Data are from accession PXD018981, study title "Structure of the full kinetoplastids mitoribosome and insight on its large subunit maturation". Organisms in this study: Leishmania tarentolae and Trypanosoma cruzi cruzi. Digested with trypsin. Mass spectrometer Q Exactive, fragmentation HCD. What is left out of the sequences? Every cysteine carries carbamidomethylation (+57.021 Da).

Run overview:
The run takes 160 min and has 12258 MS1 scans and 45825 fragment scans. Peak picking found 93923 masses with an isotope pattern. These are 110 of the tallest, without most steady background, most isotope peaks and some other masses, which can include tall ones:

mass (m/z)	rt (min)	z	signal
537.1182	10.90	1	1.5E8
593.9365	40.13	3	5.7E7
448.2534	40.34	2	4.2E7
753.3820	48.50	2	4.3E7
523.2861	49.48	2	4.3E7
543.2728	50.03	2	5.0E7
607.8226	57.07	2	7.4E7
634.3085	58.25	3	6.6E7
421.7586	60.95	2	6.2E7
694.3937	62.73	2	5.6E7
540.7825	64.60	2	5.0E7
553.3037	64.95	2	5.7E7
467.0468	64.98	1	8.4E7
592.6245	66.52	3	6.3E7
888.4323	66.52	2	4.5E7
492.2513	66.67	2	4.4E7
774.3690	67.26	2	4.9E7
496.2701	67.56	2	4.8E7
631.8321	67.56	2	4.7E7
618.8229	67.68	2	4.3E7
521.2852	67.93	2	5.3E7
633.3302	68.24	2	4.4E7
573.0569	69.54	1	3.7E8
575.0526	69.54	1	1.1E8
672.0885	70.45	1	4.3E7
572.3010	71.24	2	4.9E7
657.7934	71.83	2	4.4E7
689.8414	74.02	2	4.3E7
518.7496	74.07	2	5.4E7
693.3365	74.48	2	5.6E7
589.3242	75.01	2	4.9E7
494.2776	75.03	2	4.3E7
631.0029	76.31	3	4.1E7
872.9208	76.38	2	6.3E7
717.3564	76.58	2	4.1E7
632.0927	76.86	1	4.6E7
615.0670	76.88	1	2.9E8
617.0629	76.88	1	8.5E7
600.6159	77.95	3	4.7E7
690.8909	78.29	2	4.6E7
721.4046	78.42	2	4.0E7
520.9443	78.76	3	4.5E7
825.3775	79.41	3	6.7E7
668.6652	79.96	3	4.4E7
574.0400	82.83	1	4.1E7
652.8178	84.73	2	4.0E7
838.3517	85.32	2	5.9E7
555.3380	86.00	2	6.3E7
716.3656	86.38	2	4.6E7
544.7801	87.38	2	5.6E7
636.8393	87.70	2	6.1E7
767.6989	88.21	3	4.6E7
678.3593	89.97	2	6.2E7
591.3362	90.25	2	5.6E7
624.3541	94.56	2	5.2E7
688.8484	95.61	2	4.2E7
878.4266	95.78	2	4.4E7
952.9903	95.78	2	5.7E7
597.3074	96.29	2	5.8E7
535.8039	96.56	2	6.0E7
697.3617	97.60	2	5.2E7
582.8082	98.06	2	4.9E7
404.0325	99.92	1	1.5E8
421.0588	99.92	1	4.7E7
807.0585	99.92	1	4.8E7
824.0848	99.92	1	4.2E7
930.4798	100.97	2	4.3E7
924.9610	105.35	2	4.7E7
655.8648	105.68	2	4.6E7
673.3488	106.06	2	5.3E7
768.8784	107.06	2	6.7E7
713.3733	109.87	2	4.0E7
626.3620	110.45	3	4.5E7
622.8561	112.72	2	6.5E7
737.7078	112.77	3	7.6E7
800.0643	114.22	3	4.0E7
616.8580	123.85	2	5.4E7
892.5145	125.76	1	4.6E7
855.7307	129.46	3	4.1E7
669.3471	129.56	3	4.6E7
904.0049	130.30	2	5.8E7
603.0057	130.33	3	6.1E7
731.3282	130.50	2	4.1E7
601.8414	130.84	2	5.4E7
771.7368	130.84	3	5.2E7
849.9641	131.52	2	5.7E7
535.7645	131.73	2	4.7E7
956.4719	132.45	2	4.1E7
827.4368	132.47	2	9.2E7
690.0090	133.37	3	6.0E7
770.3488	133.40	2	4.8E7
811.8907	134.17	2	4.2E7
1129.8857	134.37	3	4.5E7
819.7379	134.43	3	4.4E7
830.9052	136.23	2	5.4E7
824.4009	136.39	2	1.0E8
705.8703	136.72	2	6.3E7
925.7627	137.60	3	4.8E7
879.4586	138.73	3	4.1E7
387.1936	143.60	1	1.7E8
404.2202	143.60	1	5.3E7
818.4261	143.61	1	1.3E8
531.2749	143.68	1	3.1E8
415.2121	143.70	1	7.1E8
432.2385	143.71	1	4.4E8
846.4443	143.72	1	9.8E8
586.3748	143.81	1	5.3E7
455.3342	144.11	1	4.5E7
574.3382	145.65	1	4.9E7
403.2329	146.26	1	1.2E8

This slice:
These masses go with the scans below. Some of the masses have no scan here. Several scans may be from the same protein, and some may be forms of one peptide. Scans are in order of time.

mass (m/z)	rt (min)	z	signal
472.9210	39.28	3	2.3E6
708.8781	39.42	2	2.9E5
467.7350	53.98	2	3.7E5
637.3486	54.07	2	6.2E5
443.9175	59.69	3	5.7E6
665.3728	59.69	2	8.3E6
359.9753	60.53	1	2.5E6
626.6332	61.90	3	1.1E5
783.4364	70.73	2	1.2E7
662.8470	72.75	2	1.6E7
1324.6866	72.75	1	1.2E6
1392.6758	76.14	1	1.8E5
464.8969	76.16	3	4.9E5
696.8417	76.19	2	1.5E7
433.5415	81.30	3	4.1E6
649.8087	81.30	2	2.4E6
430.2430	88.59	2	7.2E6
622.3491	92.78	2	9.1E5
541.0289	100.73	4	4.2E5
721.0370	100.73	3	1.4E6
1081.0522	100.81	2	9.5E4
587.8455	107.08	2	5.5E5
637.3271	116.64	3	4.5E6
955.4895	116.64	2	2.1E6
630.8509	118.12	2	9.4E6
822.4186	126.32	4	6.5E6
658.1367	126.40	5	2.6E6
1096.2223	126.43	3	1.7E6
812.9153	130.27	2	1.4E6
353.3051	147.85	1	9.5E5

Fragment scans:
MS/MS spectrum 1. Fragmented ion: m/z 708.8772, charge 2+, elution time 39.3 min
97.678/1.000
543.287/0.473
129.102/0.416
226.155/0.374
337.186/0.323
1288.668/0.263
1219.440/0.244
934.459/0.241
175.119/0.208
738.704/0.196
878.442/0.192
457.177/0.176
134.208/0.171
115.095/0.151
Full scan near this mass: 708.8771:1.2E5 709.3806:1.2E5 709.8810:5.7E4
Fragment assignments:
- y1 +R, 175.12
- y5, 543.29
- y8 +YEV, 934.46
- b2 +KP, 226.16
- b3-H2O, 337.19
Call: KPEKYEVPEAAR
Probability: 0.90
Not ruled out: none found
Source protein: Uncharacterized protein (LtaPh_3662100, A0A640KXH3)

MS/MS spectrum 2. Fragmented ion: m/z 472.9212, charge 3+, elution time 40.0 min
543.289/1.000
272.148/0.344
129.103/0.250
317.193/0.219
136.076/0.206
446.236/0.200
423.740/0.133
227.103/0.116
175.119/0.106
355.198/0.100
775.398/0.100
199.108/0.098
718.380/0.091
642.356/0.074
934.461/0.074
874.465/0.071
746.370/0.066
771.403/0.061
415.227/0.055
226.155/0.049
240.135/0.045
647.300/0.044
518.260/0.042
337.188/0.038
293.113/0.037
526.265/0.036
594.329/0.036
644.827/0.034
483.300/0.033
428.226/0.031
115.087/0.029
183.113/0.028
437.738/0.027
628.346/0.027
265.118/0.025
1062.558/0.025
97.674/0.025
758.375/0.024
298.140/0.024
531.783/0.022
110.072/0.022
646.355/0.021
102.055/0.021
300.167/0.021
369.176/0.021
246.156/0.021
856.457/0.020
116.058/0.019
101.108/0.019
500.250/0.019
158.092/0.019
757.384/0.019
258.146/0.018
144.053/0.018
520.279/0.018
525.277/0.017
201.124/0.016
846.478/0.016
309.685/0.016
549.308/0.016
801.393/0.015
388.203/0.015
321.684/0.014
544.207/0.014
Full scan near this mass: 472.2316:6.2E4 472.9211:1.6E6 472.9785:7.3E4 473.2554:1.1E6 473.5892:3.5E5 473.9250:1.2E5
The same neutral mass as scan 1, in a different charge state. Recurring here: scan 1's b2, y1, y5 and y8.
Fragment assignments:
- y1 +R, 175.12
- y2 +A, 246.16
- y3 +A, 317.19
- y4 +E, 446.24
- y5 +P, 543.29
- y5(2+), 272.15
- y6 +V, 642.36
- y6(2+), 321.68
- y7 +E, 771.40
- y8 +Y, 934.46
- y9 +K, 1062.56
- y9(2+), 531.78
- y11(2+) +PE, 644.83
- b2 +KP, 226.16
- b3 +E, 355.20
- b5 +KY, 646.36
- b6 +E, 775.40
- b6(2+), 388.20
- b7 +V, 874.47
- b7(2+), 437.74
- y1-NH3, 158.09
- y3-NH3, 300.17
- y4-H2O, 428.23
- y5-H2O, 525.28
- y5-NH3, 526.27
- b3-H2O, 337.19
- b5-H2O, 628.35
- b6-H2O, 757.38
- b6-NH3, 758.38
- b7-H2O, 856.46
- a1, 101.11
- a7, 846.48
- int. PE-CO, 199.11
- int. PE, 227.10
- int. EK-H2O, 240.14
- int. EK, 258.15
- int. YE-CO, 265.12
- int. YE, 293.11
- int. PEA, 298.14
- int. PEAA, 369.18
- int. PEKY, 518.26
- int. KYEV, 520.28
- int. PEKYE, 647.30
- int. PEKYEV, 746.37
- imm E, 102.06
- imm Y, 136.08
Call: KPEKYEVPEAAR
Probability: 0.99
Not ruled out: none found
Source protein: Uncharacterized protein (LtaPh_3662100, A0A640KXH3)

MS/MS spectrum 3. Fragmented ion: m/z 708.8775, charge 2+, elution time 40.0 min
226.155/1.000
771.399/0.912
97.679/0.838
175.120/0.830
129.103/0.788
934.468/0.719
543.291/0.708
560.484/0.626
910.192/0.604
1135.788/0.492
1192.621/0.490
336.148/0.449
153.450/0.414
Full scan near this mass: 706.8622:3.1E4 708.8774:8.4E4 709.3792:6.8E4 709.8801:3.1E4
The same precursor as scan 1. The peaks in common include scan 1's b2, y1, y5 and y8.
Fragment assignments:
- y1 +R, 175.12
- y5, 543.29
- y7 +EV, 771.40
- y8 +Y, 934.47
- b2 +KP, 226.16
Call: KPEKYEVPEAAR
Probability: 0.90
Not ruled out: none found
Source protein: Uncharacterized protein (LtaPh_3662100, A0A640KXH3)

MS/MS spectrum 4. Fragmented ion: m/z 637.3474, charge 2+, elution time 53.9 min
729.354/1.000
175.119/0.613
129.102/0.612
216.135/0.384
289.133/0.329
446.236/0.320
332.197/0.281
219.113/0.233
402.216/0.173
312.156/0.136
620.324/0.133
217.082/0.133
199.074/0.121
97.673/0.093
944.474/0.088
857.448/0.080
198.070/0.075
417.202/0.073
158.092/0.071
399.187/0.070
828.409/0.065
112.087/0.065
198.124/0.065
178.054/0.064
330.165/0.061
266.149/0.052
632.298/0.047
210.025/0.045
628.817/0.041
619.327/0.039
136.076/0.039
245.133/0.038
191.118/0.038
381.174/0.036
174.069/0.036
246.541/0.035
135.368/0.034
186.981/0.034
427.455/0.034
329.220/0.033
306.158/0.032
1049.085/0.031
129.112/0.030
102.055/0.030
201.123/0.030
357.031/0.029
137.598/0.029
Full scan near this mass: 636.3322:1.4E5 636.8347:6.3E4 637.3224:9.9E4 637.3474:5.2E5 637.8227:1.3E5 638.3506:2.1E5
Fragment assignments:
- y1 +R, 175.12
- b2 +TD, 217.08
- b3 +L, 330.17
- b4 +S, 417.20
- y1-NH3, 158.09
- b2-H2O, 199.07
- b3-H2O, 312.16
- b4-H2O, 399.19
- imm R-NH3, 112.09
- imm R, 129.11
Call: TDLSGLQDLRR
Probability: 0.45
Not ruled out: something unlisted (0.55)
Source protein: Uncharacterized protein (C3747_185g29, A0A2V2W2N0, Trypanosoma cruzi), if the peptide is right

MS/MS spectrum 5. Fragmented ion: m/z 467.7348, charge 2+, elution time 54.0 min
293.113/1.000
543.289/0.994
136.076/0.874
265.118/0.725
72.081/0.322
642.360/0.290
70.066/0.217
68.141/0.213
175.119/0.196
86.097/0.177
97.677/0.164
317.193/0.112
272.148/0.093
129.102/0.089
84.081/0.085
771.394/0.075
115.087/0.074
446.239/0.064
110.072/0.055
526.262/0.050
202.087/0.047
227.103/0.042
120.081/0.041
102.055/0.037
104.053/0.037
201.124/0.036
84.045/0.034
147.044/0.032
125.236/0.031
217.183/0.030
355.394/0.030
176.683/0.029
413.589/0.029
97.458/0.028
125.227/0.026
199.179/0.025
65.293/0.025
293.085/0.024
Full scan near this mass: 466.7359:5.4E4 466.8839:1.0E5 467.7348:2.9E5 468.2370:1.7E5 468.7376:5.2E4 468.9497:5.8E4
Relative to scan 3, the neutral mass is about 482.29 Da lighter. Recurring here: scan 3's y1, y5 and y7.
Fragment assignments:
- y1 +R, 175.12
- y3 +AA, 317.19
- y4 +E, 446.24
- y5 +P, 543.29
- y5(2+), 272.15
- y6 +V, 642.36
- y7 +E, 771.39
- b2 +YE, 293.11
- y5-NH3, 526.26
- a2, 265.12
- int. PE, 227.10
- imm P, 70.07
- imm V, 72.08
- imm E-H2O, 84.05
- imm E, 102.06
- imm Y, 136.08
Call: YEVPEAAR
Probability: 0.99
Not ruled out: none found
Source protein: Uncharacterized protein (LtaPh_3662100, A0A640KXH3)

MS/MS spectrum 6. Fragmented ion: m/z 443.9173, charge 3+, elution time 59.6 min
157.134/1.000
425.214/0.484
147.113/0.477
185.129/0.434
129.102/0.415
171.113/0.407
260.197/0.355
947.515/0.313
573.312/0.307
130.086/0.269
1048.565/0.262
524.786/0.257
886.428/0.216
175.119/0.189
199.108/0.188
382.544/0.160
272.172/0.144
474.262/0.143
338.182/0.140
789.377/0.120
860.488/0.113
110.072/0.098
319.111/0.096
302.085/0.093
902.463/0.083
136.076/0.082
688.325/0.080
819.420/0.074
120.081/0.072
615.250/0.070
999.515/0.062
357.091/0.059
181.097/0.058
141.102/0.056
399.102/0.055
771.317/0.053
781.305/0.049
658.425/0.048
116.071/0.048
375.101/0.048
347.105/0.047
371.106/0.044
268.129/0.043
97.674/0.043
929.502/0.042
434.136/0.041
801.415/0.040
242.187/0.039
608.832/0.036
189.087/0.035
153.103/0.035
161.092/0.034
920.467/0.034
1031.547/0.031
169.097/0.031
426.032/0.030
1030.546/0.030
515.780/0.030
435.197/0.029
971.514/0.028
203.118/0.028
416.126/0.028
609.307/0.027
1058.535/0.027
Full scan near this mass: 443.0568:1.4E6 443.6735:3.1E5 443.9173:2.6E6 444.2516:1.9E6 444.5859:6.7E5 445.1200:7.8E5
Fragment assignments:
- y1 +K, 147.11
- y2 +L, 260.20
- y5 +RLE, 658.43
- y7 +SD, 860.49
- y8 +S, 947.52
- y8(2+), 474.26
- y9 +T, 1048.57
- y9(2+), 524.79
- y10(2+) +P, 573.31
- y10(3+), 382.54
- y11(2+) +A, 608.83
- b2 +LA, 185.13
- y1-H2O, 129.10
- y1-NH3, 130.09
- y2-H2O, 242.19
- y8-H2O, 929.50
- y9-H2O, 1030.55
- y9-NH3, 1031.55
- y9-H2O(2+), 515.78
- a2, 157.13
- int. AP-CO, 141.10
- int. TS-CO, 161.09
- int. AP, 169.10
- int. PT-CO, 171.11
- int. PT-H2O, 181.10
- int. TS, 189.09
- int. PT, 199.11
Call: LAPTSSDRLELK
Probability: 0.99
Not ruled out: none found
Source protein: Uncharacterized protein (LtaPh_3662100, A0A640KXH3)

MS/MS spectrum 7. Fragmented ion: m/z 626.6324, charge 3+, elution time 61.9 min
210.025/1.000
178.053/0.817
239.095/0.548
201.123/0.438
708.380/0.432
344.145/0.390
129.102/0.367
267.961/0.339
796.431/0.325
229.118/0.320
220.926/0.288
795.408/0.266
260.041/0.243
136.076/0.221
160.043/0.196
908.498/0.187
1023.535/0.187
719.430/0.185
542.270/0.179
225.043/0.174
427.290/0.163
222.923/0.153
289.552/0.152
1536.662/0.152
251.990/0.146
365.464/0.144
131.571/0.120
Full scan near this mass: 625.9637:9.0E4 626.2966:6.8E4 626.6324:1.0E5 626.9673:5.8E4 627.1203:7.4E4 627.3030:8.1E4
Fragment assignments:
- y12, 1536.66
- b2 +DI, 229.12
- a2, 201.12
- imm Y, 136.08
Call: DIIDHNCYRTNGMLR
Probability: 0.50
Not ruled out: something unlisted (0.50)
Source protein: Uncharacterized protein (LtaPh_1206600, A0A640KAU9), if the peptide is right

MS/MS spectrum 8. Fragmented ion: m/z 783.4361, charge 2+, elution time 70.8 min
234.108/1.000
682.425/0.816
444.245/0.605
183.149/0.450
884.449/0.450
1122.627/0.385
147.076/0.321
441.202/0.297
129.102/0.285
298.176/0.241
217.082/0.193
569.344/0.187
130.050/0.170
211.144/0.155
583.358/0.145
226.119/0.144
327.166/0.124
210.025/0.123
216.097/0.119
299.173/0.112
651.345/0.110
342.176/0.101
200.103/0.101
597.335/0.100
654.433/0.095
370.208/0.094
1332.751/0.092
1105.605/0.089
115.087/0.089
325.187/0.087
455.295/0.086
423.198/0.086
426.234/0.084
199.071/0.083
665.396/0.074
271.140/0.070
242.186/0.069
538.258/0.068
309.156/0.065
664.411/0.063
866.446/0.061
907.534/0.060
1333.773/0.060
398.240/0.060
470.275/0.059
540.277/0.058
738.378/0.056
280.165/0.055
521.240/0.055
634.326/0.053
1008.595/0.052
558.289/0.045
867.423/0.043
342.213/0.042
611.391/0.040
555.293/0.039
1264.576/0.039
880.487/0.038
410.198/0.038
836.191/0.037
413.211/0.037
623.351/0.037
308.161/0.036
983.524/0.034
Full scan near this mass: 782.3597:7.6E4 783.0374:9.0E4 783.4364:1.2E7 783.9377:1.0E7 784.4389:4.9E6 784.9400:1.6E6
Fragment assignments:
- y1 +Q, 147.08
- y2 +S, 234.11
- y4 +PI, 444.25
- y5 +N, 558.29
- y8 +PQT, 884.45
- y9 +V, 983.52
- b2 +IK, 242.19
- b5 +AAA, 455.30
- b6 +Q, 583.36
- b7 +V, 682.43
- b9 +PQ, 907.53
- b10 +T, 1008.60
- b11 +N, 1122.63
- b13 +PI, 1332.75
- y1-NH3, 130.05
- y2-H2O, 216.10
- y2-NH3, 217.08
- y4-H2O, 426.23
- y5-H2O, 540.28
- y8-H2O, 866.45
- y8-NH3, 867.42
- b7-H2O, 664.41
- b7-NH3, 665.40
- b11-NH3, 1105.61
- a7, 654.43
- int. PI-CO, 183.15
- int. AQ, 200.10
- int. PI, 211.14
- int. PQ, 226.12
- int. AAQ, 271.14
- int. PIS-H2O, 280.17
- int. PIS, 298.18
- int. AQV, 299.17
- int. PQT-H2O, 309.16
- int. QVP, 325.19
- int. PQT, 327.17
- int. AAAQ, 342.18
- int. KAAA, 342.21
- int. AAQV, 370.21
- int. PQTNP, 538.26
- int. PQTNPI, 651.35
Call: IKAAAQVPQTNPISQ
Probability: 0.99
Not ruled out: none found
Source protein: Uncharacterized protein (LtaPh_3662100, A0A640KXH3)

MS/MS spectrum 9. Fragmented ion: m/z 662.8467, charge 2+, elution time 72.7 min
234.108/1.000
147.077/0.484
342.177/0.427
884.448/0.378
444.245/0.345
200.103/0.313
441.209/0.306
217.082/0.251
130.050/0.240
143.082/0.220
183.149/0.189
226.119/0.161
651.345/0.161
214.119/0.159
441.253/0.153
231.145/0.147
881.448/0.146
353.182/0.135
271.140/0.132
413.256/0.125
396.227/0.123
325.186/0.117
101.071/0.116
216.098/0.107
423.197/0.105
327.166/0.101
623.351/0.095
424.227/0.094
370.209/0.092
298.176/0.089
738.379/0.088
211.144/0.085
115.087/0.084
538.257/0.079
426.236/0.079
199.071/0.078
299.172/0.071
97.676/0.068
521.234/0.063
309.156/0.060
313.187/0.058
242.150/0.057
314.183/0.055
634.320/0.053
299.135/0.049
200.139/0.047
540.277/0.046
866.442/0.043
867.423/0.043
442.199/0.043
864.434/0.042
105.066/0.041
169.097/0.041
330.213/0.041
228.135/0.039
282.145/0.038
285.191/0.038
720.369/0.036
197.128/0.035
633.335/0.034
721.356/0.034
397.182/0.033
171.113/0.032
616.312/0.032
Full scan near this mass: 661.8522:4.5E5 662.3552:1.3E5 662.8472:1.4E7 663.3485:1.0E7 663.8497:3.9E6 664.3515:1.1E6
Against scan 8, the neutral mass is about 241.18 Da lighter. The peaks in common include scan 8's y1, y2, y4 and y8. Shifted by that mass: that scan's b5 to 214.12 (b3 here), b6 to 342.18 (b4 here), b11 to 881.45 (b9 here).
Fragment assignments:
- y1 +Q, 147.08
- y2 +S, 234.11
- y4 +PI, 444.25
- y8, 884.45
- b2 +AA, 143.08
- b3 +A, 214.12
- b4 +Q, 342.18
- b9, 881.45
- y1-NH3, 130.05
- y2-H2O, 216.10
- y2-NH3, 217.08
- y4-H2O, 426.24
- y5-H2O, 540.28
- y8-H2O, 866.44
- y8-NH3, 867.42
- a2, 115.09
- a4, 314.18
- int. PI-CO, 183.15
- int. VP, 197.13
- int. AQ, 200.10
- int. QV-CO, 200.14
- int. PI, 211.14
- int. PQ, 226.12
- int. QV, 228.14
- int. AAQ, 271.14
- int. PIS, 298.18
- int. AQV, 299.17
- int. PQT-H2O, 309.16
- int. QVP, 325.19
- int. PQT, 327.17
- int. AAQV, 370.21
- int. AQVP, 396.23
- int. PQTN, 441.21
- int. PQTNPI, 651.35
- imm Q, 101.07
Call: AAAQVPQTNPISQ
Probability: 0.99
Not ruled out: none found
Source protein: Uncharacterized protein (LtaPh_3662100, A0A640KXH3)

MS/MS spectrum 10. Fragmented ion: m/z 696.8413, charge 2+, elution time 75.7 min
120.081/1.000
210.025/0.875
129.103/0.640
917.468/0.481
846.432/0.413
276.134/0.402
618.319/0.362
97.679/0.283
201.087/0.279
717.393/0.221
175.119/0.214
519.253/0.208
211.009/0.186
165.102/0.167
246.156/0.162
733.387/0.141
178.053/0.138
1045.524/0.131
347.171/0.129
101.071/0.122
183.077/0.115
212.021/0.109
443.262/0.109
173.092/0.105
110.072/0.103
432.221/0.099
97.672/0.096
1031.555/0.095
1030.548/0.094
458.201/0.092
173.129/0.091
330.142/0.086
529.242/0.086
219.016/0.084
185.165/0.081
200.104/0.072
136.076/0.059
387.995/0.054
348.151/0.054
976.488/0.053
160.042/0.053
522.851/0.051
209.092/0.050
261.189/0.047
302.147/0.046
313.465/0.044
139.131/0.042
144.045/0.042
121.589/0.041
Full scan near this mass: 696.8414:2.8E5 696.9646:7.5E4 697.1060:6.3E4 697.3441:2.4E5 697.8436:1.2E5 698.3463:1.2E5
Fragment assignments:
- y1 +R, 175.12
- y2 +A, 246.16
- y4 +GE, 432.22
- y5 +S, 519.25
- y6 +V, 618.32
- y7 +V, 717.39
- y8 +E, 846.43
- y9 +A, 917.47
- y10 +Q, 1045.52
- b2 +EA, 201.09
- b3 +F, 348.15
- b2-H2O, 183.08
- b3-H2O, 330.14
- b4-H2O, 458.20
- b5-H2O, 529.24
- a2, 173.09
- int. QA, 200.10
- int. FQ, 276.13
- int. AFQ, 347.17
- imm Q, 101.07
- imm F, 120.08
Call: EAFQAEVVSGEAR
Probability: 0.99
Not ruled out: none found
Source protein: Uncharacterized protein (LtaPh_3662100, A0A640KXH3)

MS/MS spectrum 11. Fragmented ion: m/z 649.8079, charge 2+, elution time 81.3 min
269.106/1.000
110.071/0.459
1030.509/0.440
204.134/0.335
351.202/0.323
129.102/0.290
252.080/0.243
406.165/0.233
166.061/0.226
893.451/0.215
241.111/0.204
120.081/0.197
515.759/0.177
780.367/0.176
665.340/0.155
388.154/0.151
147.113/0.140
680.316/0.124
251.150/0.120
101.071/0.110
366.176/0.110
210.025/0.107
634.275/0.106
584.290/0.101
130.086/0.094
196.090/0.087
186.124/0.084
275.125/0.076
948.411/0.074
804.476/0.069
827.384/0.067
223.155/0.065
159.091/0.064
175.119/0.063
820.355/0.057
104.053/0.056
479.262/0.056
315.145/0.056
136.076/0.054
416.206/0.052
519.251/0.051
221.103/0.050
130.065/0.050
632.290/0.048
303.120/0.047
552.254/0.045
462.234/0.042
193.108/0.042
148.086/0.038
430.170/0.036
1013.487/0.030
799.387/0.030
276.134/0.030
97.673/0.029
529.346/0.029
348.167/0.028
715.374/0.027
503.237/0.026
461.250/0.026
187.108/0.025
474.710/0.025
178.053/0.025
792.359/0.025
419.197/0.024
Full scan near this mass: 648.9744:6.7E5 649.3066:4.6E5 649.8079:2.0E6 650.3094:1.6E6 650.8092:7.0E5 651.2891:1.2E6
Fragment assignments:
- y1 +K, 147.11
- y2 +G, 204.13
- y3 +F, 351.20
- y4 +Q, 479.26
- y5 +W, 665.34
- y6 +D, 780.37
- y7 +L, 893.45
- y8 +H, 1030.51
- y8(2+), 515.76
- y9(2+) +H, 584.29
- b2 +MH, 269.11
- b3 +H, 406.17
- b4 +L, 519.25
- b5 +D, 634.28
- b6 +W, 820.36
- b7 +Q, 948.41
- b7(2+), 474.71
- y1-H2O, 129.10
- y1-NH3, 130.09
- y2-H2O, 186.12
- y2-NH3, 187.11
- y4-H2O, 461.25
- y4-NH3, 462.23
- y8-NH3, 1013.49
- b3-H2O, 388.15
- a2, 241.11
- a6, 792.36
- int. HL-CO, 223.16
- int. HL, 251.15
- int. HH, 275.13
- int. QF, 276.13
- int. WQ, 315.15
- int. HLD, 366.18
- int. DWQ, 430.17
- int. HHLD, 503.24
- int. HLDW, 552.25
- imm Q, 101.07
- imm M, 104.05
- imm H, 110.07
- imm F, 120.08
- imm W, 159.09
Call: MHHLDWQFGK
Probability: 0.99
Not ruled out: none found
Source protein: Uncharacterized protein (LtaPh_3662100, A0A640KXH3)

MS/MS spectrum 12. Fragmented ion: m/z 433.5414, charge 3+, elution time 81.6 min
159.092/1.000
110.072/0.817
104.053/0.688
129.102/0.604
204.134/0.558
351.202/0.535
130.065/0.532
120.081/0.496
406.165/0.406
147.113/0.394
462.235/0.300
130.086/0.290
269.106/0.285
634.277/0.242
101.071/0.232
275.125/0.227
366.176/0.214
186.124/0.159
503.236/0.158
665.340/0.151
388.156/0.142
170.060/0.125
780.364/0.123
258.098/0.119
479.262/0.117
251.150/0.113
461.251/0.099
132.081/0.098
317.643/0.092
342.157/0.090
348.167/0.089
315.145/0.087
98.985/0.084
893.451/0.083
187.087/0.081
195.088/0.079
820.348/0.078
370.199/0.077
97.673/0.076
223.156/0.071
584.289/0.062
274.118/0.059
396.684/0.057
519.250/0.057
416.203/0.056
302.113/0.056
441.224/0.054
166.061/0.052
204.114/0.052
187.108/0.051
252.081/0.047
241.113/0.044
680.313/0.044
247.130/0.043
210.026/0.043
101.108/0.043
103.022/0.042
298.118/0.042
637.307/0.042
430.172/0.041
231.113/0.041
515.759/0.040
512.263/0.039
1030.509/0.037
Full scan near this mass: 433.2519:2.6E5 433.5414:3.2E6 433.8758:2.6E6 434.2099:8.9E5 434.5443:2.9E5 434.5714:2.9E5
Same neutral mass as scan 11, at another charge and at about the same time. Shared peaks include that scan's y3, y4, y5, y6, y7, y8, y8(2+) and y9(2+).
Fragment assignments:
- y1 +K, 147.11
- y2 +G, 204.13
- y3 +F, 351.20
- y4 +Q, 479.26
- y5 +W, 665.34
- y6 +D, 780.36
- y7 +L, 893.45
- y8 +H, 1030.51
- y8(2+), 515.76
- y9(2+) +H, 584.29
- b2 +MH, 269.11
- b3 +H, 406.17
- b4 +L, 519.25
- b5 +D, 634.28
- b5(2+), 317.64
- b6 +W, 820.35
- y1-H2O, 129.10
- y1-NH3, 130.09
- y2-H2O, 186.12
- y2-NH3, 187.11
- y4-H2O, 461.25
- y4-NH3, 462.24
- b3-H2O, 388.16
- a2, 241.11
- int. HL-CO, 223.16
- int. HH-CO, 247.13
- int. HL, 251.15
- int. DW-CO, 274.12
- int. HH, 275.13
- int. DW, 302.11
- int. WQ, 315.15
- int. HLD, 366.18
- int. DWQ, 430.17
- int. HHLD, 503.24
- imm Q, 101.07
- imm K, 101.11
- imm M, 104.05
- imm H, 110.07
- imm F, 120.08
- imm W, 159.09
Call: MHHLDWQFGK
Probability: 0.99
Not ruled out: none found
Source protein: Uncharacterized protein (LtaPh_3662100, A0A640KXH3)

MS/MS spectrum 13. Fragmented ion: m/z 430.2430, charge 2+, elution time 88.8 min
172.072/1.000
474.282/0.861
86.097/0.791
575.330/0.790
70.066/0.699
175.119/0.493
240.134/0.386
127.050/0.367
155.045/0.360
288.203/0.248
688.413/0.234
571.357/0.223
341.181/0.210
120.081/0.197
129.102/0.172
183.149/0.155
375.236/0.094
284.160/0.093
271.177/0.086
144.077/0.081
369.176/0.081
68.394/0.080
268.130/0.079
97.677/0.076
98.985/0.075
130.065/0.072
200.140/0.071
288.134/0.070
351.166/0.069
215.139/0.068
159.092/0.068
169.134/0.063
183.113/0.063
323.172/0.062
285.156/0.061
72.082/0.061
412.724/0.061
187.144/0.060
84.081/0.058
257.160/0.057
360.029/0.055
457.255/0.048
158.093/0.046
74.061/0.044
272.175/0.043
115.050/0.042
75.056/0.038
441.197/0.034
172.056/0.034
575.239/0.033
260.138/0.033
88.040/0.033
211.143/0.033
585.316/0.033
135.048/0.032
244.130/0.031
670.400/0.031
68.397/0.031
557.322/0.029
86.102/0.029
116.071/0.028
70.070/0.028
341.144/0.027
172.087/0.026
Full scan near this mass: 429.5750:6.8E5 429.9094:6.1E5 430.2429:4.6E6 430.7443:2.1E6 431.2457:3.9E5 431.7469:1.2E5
Fragment assignments:
- y1 +R, 175.12
- y2 +L, 288.20
- y3 +W, 474.28
- y4 +T, 575.33
- y5 +L, 688.41
- b2 +GN, 172.07
- b3 +L, 285.16
- y1-NH3, 158.09
- y2-NH3, 271.18
- y3-NH3, 457.26
- y4-H2O, 557.32
- y5-H2O, 670.40
- b2-NH3, 155.05
- b3-NH3, 268.13
- b4-NH3, 369.18
- a2, 144.08
- a3, 257.16
- int. LT-CO, 187.14
- int. LT, 215.14
- int. TW-CO, 260.14
- int. TW, 288.13
- imm T, 74.06
- imm L/I, 86.10
- imm W, 159.09
Call: GNLTWLR
Probability: 0.99
Not ruled out: none found
Source protein: Uncharacterized protein (LtaPh_3662100, A0A640KXH3)

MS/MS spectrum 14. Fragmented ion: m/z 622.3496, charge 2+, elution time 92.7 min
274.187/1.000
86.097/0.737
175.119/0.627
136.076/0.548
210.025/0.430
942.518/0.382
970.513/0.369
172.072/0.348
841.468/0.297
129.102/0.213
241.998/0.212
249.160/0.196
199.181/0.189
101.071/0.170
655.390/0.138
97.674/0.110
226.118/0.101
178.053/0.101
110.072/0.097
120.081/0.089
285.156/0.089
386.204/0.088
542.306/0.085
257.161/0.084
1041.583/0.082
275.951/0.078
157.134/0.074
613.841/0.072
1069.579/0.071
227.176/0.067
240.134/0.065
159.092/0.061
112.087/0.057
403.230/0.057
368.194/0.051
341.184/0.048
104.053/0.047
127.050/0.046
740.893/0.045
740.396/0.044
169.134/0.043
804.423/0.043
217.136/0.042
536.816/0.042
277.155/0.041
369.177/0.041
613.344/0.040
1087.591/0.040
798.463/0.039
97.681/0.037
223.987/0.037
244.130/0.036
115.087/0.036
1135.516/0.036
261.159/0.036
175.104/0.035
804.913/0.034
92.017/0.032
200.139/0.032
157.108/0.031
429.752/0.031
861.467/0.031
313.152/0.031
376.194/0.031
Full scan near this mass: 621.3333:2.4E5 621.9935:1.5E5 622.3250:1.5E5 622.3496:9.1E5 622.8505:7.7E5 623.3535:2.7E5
Against scan 13, the neutral mass is about 384.21 Da heavier. The peaks in common include that scan's b2, b3 and y1.
Fragment assignments:
- y1 +R, 175.12
- y2 +V, 274.19
- y3 +E, 403.23
- y6(2+) +WLR, 429.75
- y8(2+) +LT, 536.82
- b2 +GN, 172.07
- b3 +L, 285.16
- b4 +T, 386.20
- b7 +WLR, 841.47
- b8 +E, 970.51
- b9 +V, 1069.58
- y1-H2O, 157.11
- y4-NH3, 542.31
- y5-NH3, 655.39
- y7-NH3, 942.52
- b4-H2O, 368.19
- b4-NH3, 369.18
- a3, 257.16
- a9, 1041.58
- p-H2O(2+), 613.34
- p-NH3(2+), 613.84
- imm L/I, 86.10
- imm R-NH3, 112.09
- imm W, 159.09
Call: GNLTWLREVR
Probability: 0.99
Not ruled out: none found
Source protein: Uncharacterized protein (LtaPh_3662100, A0A640KXH3)

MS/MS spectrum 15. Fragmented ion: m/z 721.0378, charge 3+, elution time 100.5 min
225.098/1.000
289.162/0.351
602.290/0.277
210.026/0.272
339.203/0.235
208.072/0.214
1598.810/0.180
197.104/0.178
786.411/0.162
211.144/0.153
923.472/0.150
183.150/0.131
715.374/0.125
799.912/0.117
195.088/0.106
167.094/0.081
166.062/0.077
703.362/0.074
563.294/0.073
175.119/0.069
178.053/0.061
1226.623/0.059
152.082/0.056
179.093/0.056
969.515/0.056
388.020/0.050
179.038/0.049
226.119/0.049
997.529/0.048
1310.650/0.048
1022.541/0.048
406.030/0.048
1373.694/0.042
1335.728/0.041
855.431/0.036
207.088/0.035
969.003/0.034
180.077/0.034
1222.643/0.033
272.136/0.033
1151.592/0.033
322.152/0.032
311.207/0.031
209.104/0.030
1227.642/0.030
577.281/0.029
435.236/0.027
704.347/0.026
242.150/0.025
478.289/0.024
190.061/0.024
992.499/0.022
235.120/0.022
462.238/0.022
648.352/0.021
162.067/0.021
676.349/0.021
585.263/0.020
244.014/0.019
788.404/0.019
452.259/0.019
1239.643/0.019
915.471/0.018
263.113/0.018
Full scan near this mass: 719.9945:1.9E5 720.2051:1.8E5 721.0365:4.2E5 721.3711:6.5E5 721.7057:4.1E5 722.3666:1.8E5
Fragment assignments:
- y1 +R, 175.12
- y2 +N, 289.16
- y5 +PTD, 602.29
- y6 +L, 715.37
- y7 +A, 786.41
- y8 +H, 923.47
- y8(2+), 462.24
- y9 +V, 1022.54
- y11 +GF, 1226.62
- y12 +F, 1373.69
- y14 +PQ, 1598.81
- y14(2+), 799.91
- y17(2+) +PLQ, 969.00
- b2 +SH, 225.10
- b3 +P, 322.15
- b4 +L, 435.24
- b5 +Q, 563.29
- b7 +PQ, 788.40
- b9 +FG, 992.50
- y2-NH3, 272.14
- y5-NH3, 585.26
- y10-H2O, 1151.59
- y15-NH3(2+), 855.43
- b2-H2O, 207.09
- a2, 197.10
- int. PL-CO, 183.15
- int. HA, 209.10
- int. PL, 211.14
- int. QP, 226.12
- int. HP, 235.12
- int. LQ, 242.15
- int. PLQ, 339.20
- int. PQFGF, 577.28
- int. PQFGFV, 676.35
Call: SHPLQPQFGFVHALPTDNR
Probability: 0.99
Not ruled out: none found
Source protein: Uncharacterized protein (LtaPh_3662100, A0A640KXH3)

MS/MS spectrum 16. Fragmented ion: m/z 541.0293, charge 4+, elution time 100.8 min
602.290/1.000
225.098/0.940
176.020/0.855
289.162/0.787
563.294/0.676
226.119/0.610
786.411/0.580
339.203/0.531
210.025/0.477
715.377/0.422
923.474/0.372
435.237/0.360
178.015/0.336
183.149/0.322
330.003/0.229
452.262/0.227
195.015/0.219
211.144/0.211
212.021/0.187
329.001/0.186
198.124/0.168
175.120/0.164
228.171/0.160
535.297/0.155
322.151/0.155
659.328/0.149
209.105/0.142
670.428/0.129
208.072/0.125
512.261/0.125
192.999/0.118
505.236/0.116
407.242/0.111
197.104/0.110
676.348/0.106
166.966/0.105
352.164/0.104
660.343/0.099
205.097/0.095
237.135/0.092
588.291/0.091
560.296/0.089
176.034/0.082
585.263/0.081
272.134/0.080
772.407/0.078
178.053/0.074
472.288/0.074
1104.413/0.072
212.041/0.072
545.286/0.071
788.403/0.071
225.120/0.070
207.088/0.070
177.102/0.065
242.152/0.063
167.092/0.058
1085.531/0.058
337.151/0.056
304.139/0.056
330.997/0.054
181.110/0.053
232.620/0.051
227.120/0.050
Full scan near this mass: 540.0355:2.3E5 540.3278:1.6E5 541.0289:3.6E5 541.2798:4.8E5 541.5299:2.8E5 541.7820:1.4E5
Same neutral mass as scan 15, at another charge and at about the same time. Recurring here: scan 15's b5, b7, y1, y2, y5, y6, y7 and y8.
Fragment assignments:
- y1 +R, 175.12
- y2 +N, 289.16
- y4 +TD, 505.24
- y5 +P, 602.29
- y6 +L, 715.38
- y7 +A, 786.41
- y8 +H, 923.47
- b2 +SH, 225.10
- b3 +P, 322.15
- b4 +L, 435.24
- b5 +Q, 563.29
- b6 +P, 660.34
- b7 +Q, 788.40
- y2-NH3, 272.13
- y5-NH3, 585.26
- b2-H2O, 207.09
- b3-H2O, 304.14
- b5-H2O, 545.29
- a2, 197.10
- a4, 407.24
- a5, 535.30
- int. FG-CO, 177.10
- int. HA-CO, 181.11
- int. PL-CO, 183.15
- int. QP-CO, 198.12
- int. FG, 205.10
- int. HA, 209.11
- int. PL, 211.14
- int. QP, 226.12
- int. VH, 237.14
- int. LQ, 242.15
- int. PLQ, 339.20
- int. FGF, 352.16
- int. PQFGFV, 676.35
Call: SHPLQPQFGFVHALPTDNR
Probability: 0.99
Not ruled out: none found
Source protein: Uncharacterized protein (LtaPh_3662100, A0A640KXH3)

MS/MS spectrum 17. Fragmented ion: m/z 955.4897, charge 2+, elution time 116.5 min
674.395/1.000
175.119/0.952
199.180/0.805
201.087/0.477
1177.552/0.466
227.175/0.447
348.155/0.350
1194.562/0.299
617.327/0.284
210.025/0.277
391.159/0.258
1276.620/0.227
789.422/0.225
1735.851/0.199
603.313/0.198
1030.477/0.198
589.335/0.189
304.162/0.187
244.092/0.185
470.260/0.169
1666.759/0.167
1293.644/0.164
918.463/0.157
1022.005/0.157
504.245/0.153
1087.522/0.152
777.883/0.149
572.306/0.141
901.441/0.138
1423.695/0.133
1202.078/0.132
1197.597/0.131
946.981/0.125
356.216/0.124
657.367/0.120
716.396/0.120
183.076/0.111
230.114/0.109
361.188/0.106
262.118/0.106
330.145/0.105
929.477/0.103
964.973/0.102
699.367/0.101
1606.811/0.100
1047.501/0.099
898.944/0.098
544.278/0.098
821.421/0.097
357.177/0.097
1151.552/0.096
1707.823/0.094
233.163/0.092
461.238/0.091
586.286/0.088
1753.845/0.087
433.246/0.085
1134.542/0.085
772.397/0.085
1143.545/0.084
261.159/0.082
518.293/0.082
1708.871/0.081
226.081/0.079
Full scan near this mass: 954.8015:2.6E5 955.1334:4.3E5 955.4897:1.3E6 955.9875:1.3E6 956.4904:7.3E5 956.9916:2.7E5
Fragment assignments:
- y1 +R, 175.12
- y2 +E, 304.16
- y5 +TLR, 674.40
- y6 +D, 789.42
- y7 +E, 918.46
- y8 +E, 1047.50
- y10 +VF, 1293.64
- y12(2+) +NF, 777.88
- y14(2+) +IE, 898.94
- b2 +II, 227.18
- b3 +E, 356.22
- b4 +N, 470.26
- b5 +F, 617.33
- b6 +V, 716.40
- b13, 1606.81
- b14 +E, 1735.85
- y5-NH3, 657.37
- y6-NH3, 772.40
- y7-NH3, 901.44
- y8-NH3, 1030.48
- y9-NH3, 1177.55
- y10-NH3, 1276.62
- y11-NH3, 1423.70
- y13-NH3, 1666.76
- b6-NH3, 699.37
- a2, 199.18
- a5, 589.34
- p-NH3(2+), 946.98
- int. EN-H2O, 226.08
- int. EN, 244.09
- int. NF, 262.12
- int. IEN, 357.18
- int. NFV, 361.19
- int. ENF, 391.16
- int. IENF, 504.25
Call: IIENFVFEEDTLRER
Probability: 0.99
Not ruled out: none found
Source protein: Uncharacterized protein (LtaPh_3662100, A0A640KXH3)

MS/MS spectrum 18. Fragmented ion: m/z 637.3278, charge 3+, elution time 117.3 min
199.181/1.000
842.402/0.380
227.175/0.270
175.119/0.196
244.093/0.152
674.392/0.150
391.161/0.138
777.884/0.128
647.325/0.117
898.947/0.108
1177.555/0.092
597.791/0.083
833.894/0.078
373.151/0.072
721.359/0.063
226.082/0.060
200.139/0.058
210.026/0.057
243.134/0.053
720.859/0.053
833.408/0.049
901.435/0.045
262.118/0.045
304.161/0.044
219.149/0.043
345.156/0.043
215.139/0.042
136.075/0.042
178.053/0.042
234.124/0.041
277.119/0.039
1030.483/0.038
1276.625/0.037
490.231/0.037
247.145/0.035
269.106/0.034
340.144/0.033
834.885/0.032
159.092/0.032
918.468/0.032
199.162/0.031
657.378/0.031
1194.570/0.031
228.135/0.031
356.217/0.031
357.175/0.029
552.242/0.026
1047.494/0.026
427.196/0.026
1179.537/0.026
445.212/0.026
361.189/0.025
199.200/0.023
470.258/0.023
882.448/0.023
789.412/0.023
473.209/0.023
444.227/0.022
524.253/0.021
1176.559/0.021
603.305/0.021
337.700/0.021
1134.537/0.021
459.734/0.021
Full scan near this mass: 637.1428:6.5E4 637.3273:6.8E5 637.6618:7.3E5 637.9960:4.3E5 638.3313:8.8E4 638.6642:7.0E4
Same neutral mass as scan 17, at another charge. Recurring here: that scan's y1, y2, y5, y6, y7, y8, y12(2+) and y14(2+).
Fragment assignments:
- y1 +R, 175.12
- y2 +E, 304.16
- y5 +TLR, 674.39
- y5(2+), 337.70
- y6 +D, 789.41
- y7 +E, 918.47
- y7(2+), 459.73
- y8 +E, 1047.49
- y8(2+), 524.25
- y9 +F, 1194.57
- y9(2+), 597.79
- y10(2+) +V, 647.33
- y11(2+) +F, 720.86
- y12(2+) +N, 777.88
- y13(2+) +E, 842.40
- y14(2+) +I, 898.95
- b2 +II, 227.18
- b3 +E, 356.22
- b4 +N, 470.26
- y7-NH3, 901.44
- y8-NH3, 1030.48
- y9-H2O, 1176.56
- y9-NH3, 1177.56
- y10-NH3, 1276.63
- y13-H2O(2+), 833.41
- y13-NH3(2+), 833.89
- a2, 199.18
- int. TL, 215.14
- int. FV-CO, 219.15
- int. EN-H2O, 226.08
- int. NF-CO, 234.12
- int. IE, 243.13
- int. EN, 244.09
- int. FV, 247.15
- int. NF, 262.12
- int. FE, 277.12
- int. IEN, 357.18
- int. NFV, 361.19
- int. ENF-H2O, 373.15
- int. ENF, 391.16
- int. ENFV, 490.23
- y11(2+)+i, 721.36
Call: IIENFVFEEDTLRER
Probability: 0.99
Not ruled out: none found
Source protein: Uncharacterized protein (LtaPh_3662100, A0A640KXH3)

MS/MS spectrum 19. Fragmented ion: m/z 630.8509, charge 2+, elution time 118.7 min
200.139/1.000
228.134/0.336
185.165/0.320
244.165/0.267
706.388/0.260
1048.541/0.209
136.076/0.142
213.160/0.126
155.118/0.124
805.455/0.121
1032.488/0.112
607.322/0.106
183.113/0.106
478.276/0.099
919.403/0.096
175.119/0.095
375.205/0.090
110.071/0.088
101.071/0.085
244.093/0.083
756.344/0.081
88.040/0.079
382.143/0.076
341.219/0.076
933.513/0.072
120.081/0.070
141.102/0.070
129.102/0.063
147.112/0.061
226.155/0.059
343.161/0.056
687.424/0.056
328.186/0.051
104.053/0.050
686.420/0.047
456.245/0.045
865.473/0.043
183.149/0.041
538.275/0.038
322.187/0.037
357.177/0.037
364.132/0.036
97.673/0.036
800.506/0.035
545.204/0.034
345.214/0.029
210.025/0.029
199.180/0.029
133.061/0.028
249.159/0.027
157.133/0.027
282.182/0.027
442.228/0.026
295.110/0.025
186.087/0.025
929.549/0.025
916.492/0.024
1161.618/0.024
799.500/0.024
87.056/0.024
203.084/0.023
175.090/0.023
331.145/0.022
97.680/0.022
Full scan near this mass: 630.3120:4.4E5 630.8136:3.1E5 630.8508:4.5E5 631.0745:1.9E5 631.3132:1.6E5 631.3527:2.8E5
Fragment assignments:
- y1 +R, 175.12
- y2 +F, 322.19
- y4 +GV, 478.28
- y5 +E, 607.32
- y6 +V, 706.39
- y7 +V, 805.46
- y8 +Q, 933.51
- y9 +D, 1048.54
- y10 +L, 1161.62
- b2 +VL, 213.16
- b3 +D, 328.19
- b4 +Q, 456.25
- y8-NH3, 916.49
- a2, 185.17
- int. DQV, 343.16
- int. LDQ, 357.18
- int. DQVV, 442.23
- imm D, 88.04
- imm Q, 101.07
- imm F, 120.08
Call: VLDQVVEGVFR
Probability: 0.99
Not ruled out: none found
Source protein: Uncharacterized protein (LtaPh_3662100, A0A640KXH3)
Likely co-fragmented peptide: NILYSMYMPK [z=2] - y1 147.11, b2 228.13, y2 244.17, b3 341.22, y3 375.21, y6 756.34, y7 919.40, y8 1032.49

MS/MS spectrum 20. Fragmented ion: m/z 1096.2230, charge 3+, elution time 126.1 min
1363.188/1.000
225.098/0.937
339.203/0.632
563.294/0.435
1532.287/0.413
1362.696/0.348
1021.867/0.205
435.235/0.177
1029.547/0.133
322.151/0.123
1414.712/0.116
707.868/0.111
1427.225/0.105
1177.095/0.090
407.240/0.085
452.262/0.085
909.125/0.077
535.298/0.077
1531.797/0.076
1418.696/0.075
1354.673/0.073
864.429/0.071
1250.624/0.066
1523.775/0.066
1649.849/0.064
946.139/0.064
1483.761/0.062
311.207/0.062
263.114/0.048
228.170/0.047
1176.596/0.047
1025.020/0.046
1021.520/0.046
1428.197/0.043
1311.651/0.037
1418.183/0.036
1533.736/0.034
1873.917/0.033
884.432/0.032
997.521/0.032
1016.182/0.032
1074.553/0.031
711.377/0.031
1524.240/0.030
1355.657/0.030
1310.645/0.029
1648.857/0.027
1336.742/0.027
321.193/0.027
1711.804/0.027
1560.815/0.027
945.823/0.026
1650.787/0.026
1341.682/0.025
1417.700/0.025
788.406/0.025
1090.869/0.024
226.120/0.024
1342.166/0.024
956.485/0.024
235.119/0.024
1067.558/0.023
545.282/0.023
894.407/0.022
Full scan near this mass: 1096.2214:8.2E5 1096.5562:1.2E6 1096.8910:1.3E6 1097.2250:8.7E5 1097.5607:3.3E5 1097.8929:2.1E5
Against scan 15, the neutral mass is about 1125.56 Da heavier. Shared peaks include that scan's b2, b3, b4, b5 and b7. Moved by the same mass, divided by the ion's charge: that scan's y2 to 1414.71 (y11 here), y8(2+) to 1025.02 (y17(2+) here), y14(2+) to 1362.70 (y23(2+) here), y17(2+) to 1531.80 (y26(2+) here).
Fragment assignments:
- y8, 1029.55
- y11 +NRD, 1414.71
- y11(2+), 707.87
- y14(2+) +PTD, 864.43
- y16(2+) +AL, 956.49
- y17(2+) +H, 1025.02
- y18(2+) +V, 1074.55
- y20(2+) +GF, 1176.60
- y23(2+) +PQF, 1362.70
- y26(2+) +PLQ, 1531.80
- y26(3+), 1021.52
- b2 +SH, 225.10
- b3 +P, 322.15
- b4 +L, 435.24
- b5 +Q, 563.29
- b7 +PQ, 788.41
- y24-H2O(2+), 1417.70
- b5-H2O, 545.28
- a4, 407.24
- a5, 535.30
- int. QP, 226.12
- int. HP, 235.12
- int. PLQ, 339.20
- y20(2+)+i, 1177.10
- y23(2+)+i, 1363.19
Call: SHPLQPQFGFVHALPTDNRDAIVQQWER
Probability: 0.90
Not ruled out: none found
Source protein: Uncharacterized protein (LtaPh_3662100, A0A640KXH3)

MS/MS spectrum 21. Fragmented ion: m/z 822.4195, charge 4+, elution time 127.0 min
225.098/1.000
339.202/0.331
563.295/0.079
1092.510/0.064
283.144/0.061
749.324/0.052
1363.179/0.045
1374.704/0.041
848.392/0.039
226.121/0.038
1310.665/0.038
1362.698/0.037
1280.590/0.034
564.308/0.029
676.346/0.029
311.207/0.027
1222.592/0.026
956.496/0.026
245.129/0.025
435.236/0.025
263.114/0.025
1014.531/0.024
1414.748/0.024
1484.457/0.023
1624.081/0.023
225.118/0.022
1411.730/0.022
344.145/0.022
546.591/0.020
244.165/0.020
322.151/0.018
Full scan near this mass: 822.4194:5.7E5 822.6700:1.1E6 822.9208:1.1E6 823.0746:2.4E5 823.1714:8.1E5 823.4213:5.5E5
Same neutral mass as scan 20, in a different charge state. The peaks in common include that scan's b2, b3, b4, b5, y16(2+) and y23(2+).
Fragment assignments:
- y16(2+), 956.50
- y23(2+), 1362.70
- b2 +SH, 225.10
- b3 +P, 322.15
- b4 +L, 435.24
- b5 +Q, 563.30
- int. QP, 226.12
- int. PLQ, 339.20
- int. PQFGFV, 676.35
Call: SHPLQPQFGFVHALPTDNRDAIVQQWER
Probability: 0.60
Not ruled out: something unlisted (0.40)
Source protein: Uncharacterized protein (LtaPh_3662100, A0A640KXH3), if the peptide is right

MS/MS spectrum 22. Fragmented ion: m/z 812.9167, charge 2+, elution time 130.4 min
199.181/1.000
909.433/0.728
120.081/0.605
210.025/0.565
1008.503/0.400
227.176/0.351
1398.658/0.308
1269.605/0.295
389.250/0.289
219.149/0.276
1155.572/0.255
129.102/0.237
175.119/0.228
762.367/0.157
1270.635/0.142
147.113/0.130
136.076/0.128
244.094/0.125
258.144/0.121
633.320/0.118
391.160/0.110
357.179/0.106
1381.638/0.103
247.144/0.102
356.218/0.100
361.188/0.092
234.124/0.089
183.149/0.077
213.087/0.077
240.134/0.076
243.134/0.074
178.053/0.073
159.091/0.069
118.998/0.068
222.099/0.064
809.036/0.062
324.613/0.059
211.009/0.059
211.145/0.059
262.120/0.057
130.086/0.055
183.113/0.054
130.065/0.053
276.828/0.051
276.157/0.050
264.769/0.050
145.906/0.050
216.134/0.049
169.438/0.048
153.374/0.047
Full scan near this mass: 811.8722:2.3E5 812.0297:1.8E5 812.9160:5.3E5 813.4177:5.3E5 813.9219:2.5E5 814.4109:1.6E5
Compared with scan 18, the neutral mass is about 285.14 Da lighter. The peaks in common include scan 18's b2, b3 and y1. Moved by the same mass: scan 18's y5 to 389.25 (y3 here), y7 to 633.32 (y5 here), y8 to 762.37 (y6 here), y9 to 909.43 (y7 here).
Fragment assignments:
- y1 +R, 175.12
- y3 +TL, 389.25
- y5 +ED, 633.32
- y6 +E, 762.37
- y7 +F, 909.43
- y8 +V, 1008.50
- y9 +F, 1155.57
- y10 +N, 1269.61
- y11 +E, 1398.66
- b2 +II, 227.18
- b3 +E, 356.22
- y11-NH3, 1381.64
- a2, 199.18
- int. FV-CO, 219.15
- int. NF-CO, 234.12
- int. IE, 243.13
- int. EN, 244.09
- int. FV, 247.14
- int. NF, 262.12
- int. IEN, 357.18
- int. NFV, 361.19
- int. ENF, 391.16
- imm F, 120.08
Call: IIENFVFEEDTLR
Probability: 0.99
Not ruled out: none found
Source protein: Uncharacterized protein (LtaPh_3662100, A0A640KXH3)

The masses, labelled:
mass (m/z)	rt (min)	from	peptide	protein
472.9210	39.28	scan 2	KPEKYEVPEAAR	Uncharacterized protein (A0A640KXH3)
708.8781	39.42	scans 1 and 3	KPEKYEVPEAAR	Uncharacterized protein (A0A640KXH3)
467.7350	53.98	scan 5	YEVPEAAR	Uncharacterized protein (A0A640KXH3)
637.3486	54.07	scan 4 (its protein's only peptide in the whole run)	TDLSGLQDLRR (only a guess)	Uncharacterized protein (A0A2V2W2N0), if the peptide is right (rests on one peptide)
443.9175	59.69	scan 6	LAPTSSDRLELK	Uncharacterized protein (A0A640KXH3)
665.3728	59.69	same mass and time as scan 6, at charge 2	LAPTSSDRLELK	Uncharacterized protein (A0A640KXH3)
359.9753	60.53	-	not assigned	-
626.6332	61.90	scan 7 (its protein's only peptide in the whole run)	DIIDHNCYRTNGMLR (only a guess)	Uncharacterized protein (A0A640KAU9), if the peptide is right (rests on one peptide)
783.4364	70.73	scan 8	IKAAAQVPQTNPISQ	Uncharacterized protein (A0A640KXH3)
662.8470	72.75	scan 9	AAAQVPQTNPISQ	Uncharacterized protein (A0A640KXH3)
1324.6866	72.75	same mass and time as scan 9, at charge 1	AAAQVPQTNPISQ	Uncharacterized protein (A0A640KXH3)
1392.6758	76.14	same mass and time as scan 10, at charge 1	EAFQAEVVSGEAR	Uncharacterized protein (A0A640KXH3)
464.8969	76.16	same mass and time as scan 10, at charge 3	EAFQAEVVSGEAR	Uncharacterized protein (A0A640KXH3)
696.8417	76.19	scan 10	EAFQAEVVSGEAR	Uncharacterized protein (A0A640KXH3)
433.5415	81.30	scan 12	MHHLDWQFGK	Uncharacterized protein (A0A640KXH3)
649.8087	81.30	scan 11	MHHLDWQFGK	Uncharacterized protein (A0A640KXH3)
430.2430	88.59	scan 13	GNLTWLR	Uncharacterized protein (A0A640KXH3)
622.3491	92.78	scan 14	GNLTWLREVR	Uncharacterized protein (A0A640KXH3)
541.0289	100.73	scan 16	SHPLQPQFGFVHALPTDNR	Uncharacterized protein (A0A640KXH3)
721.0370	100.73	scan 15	SHPLQPQFGFVHALPTDNR	Uncharacterized protein (A0A640KXH3)
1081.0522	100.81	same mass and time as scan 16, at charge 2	SHPLQPQFGFVHALPTDNR	Uncharacterized protein (A0A640KXH3)
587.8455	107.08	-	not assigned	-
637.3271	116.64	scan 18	IIENFVFEEDTLRER	Uncharacterized protein (A0A640KXH3)
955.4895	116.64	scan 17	IIENFVFEEDTLRER	Uncharacterized protein (A0A640KXH3)
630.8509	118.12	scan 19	VLDQVVEGVFR	Uncharacterized protein (A0A640KXH3)
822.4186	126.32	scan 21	SHPLQPQFGFVHALPTDNRDAIVQQWER (uncertain)	Uncharacterized protein (A0A640KXH3), if the peptide is right
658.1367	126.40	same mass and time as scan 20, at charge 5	SHPLQPQFGFVHALPTDNRDAIVQQWER	Uncharacterized protein (A0A640KXH3)
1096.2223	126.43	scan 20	SHPLQPQFGFVHALPTDNRDAIVQQWER	Uncharacterized protein (A0A640KXH3)
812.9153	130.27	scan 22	IIENFVFEEDTLR	Uncharacterized protein (A0A640KXH3)
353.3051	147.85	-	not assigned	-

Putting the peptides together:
- Scans 1, 2, 3, 5, 6, 8, 9, 10, 11, 12, 13, 14, 15, 16, 17, 18, 19, 20 and 22: 14 peptides of Uncharacterized protein (LtaPh_3662100, A0A640KXH3). These scans cover residues 162-199, 217-228, 233-270, 283-292, 298-310 and 317-331 of its 331 residues. Scan 21 may belong here too.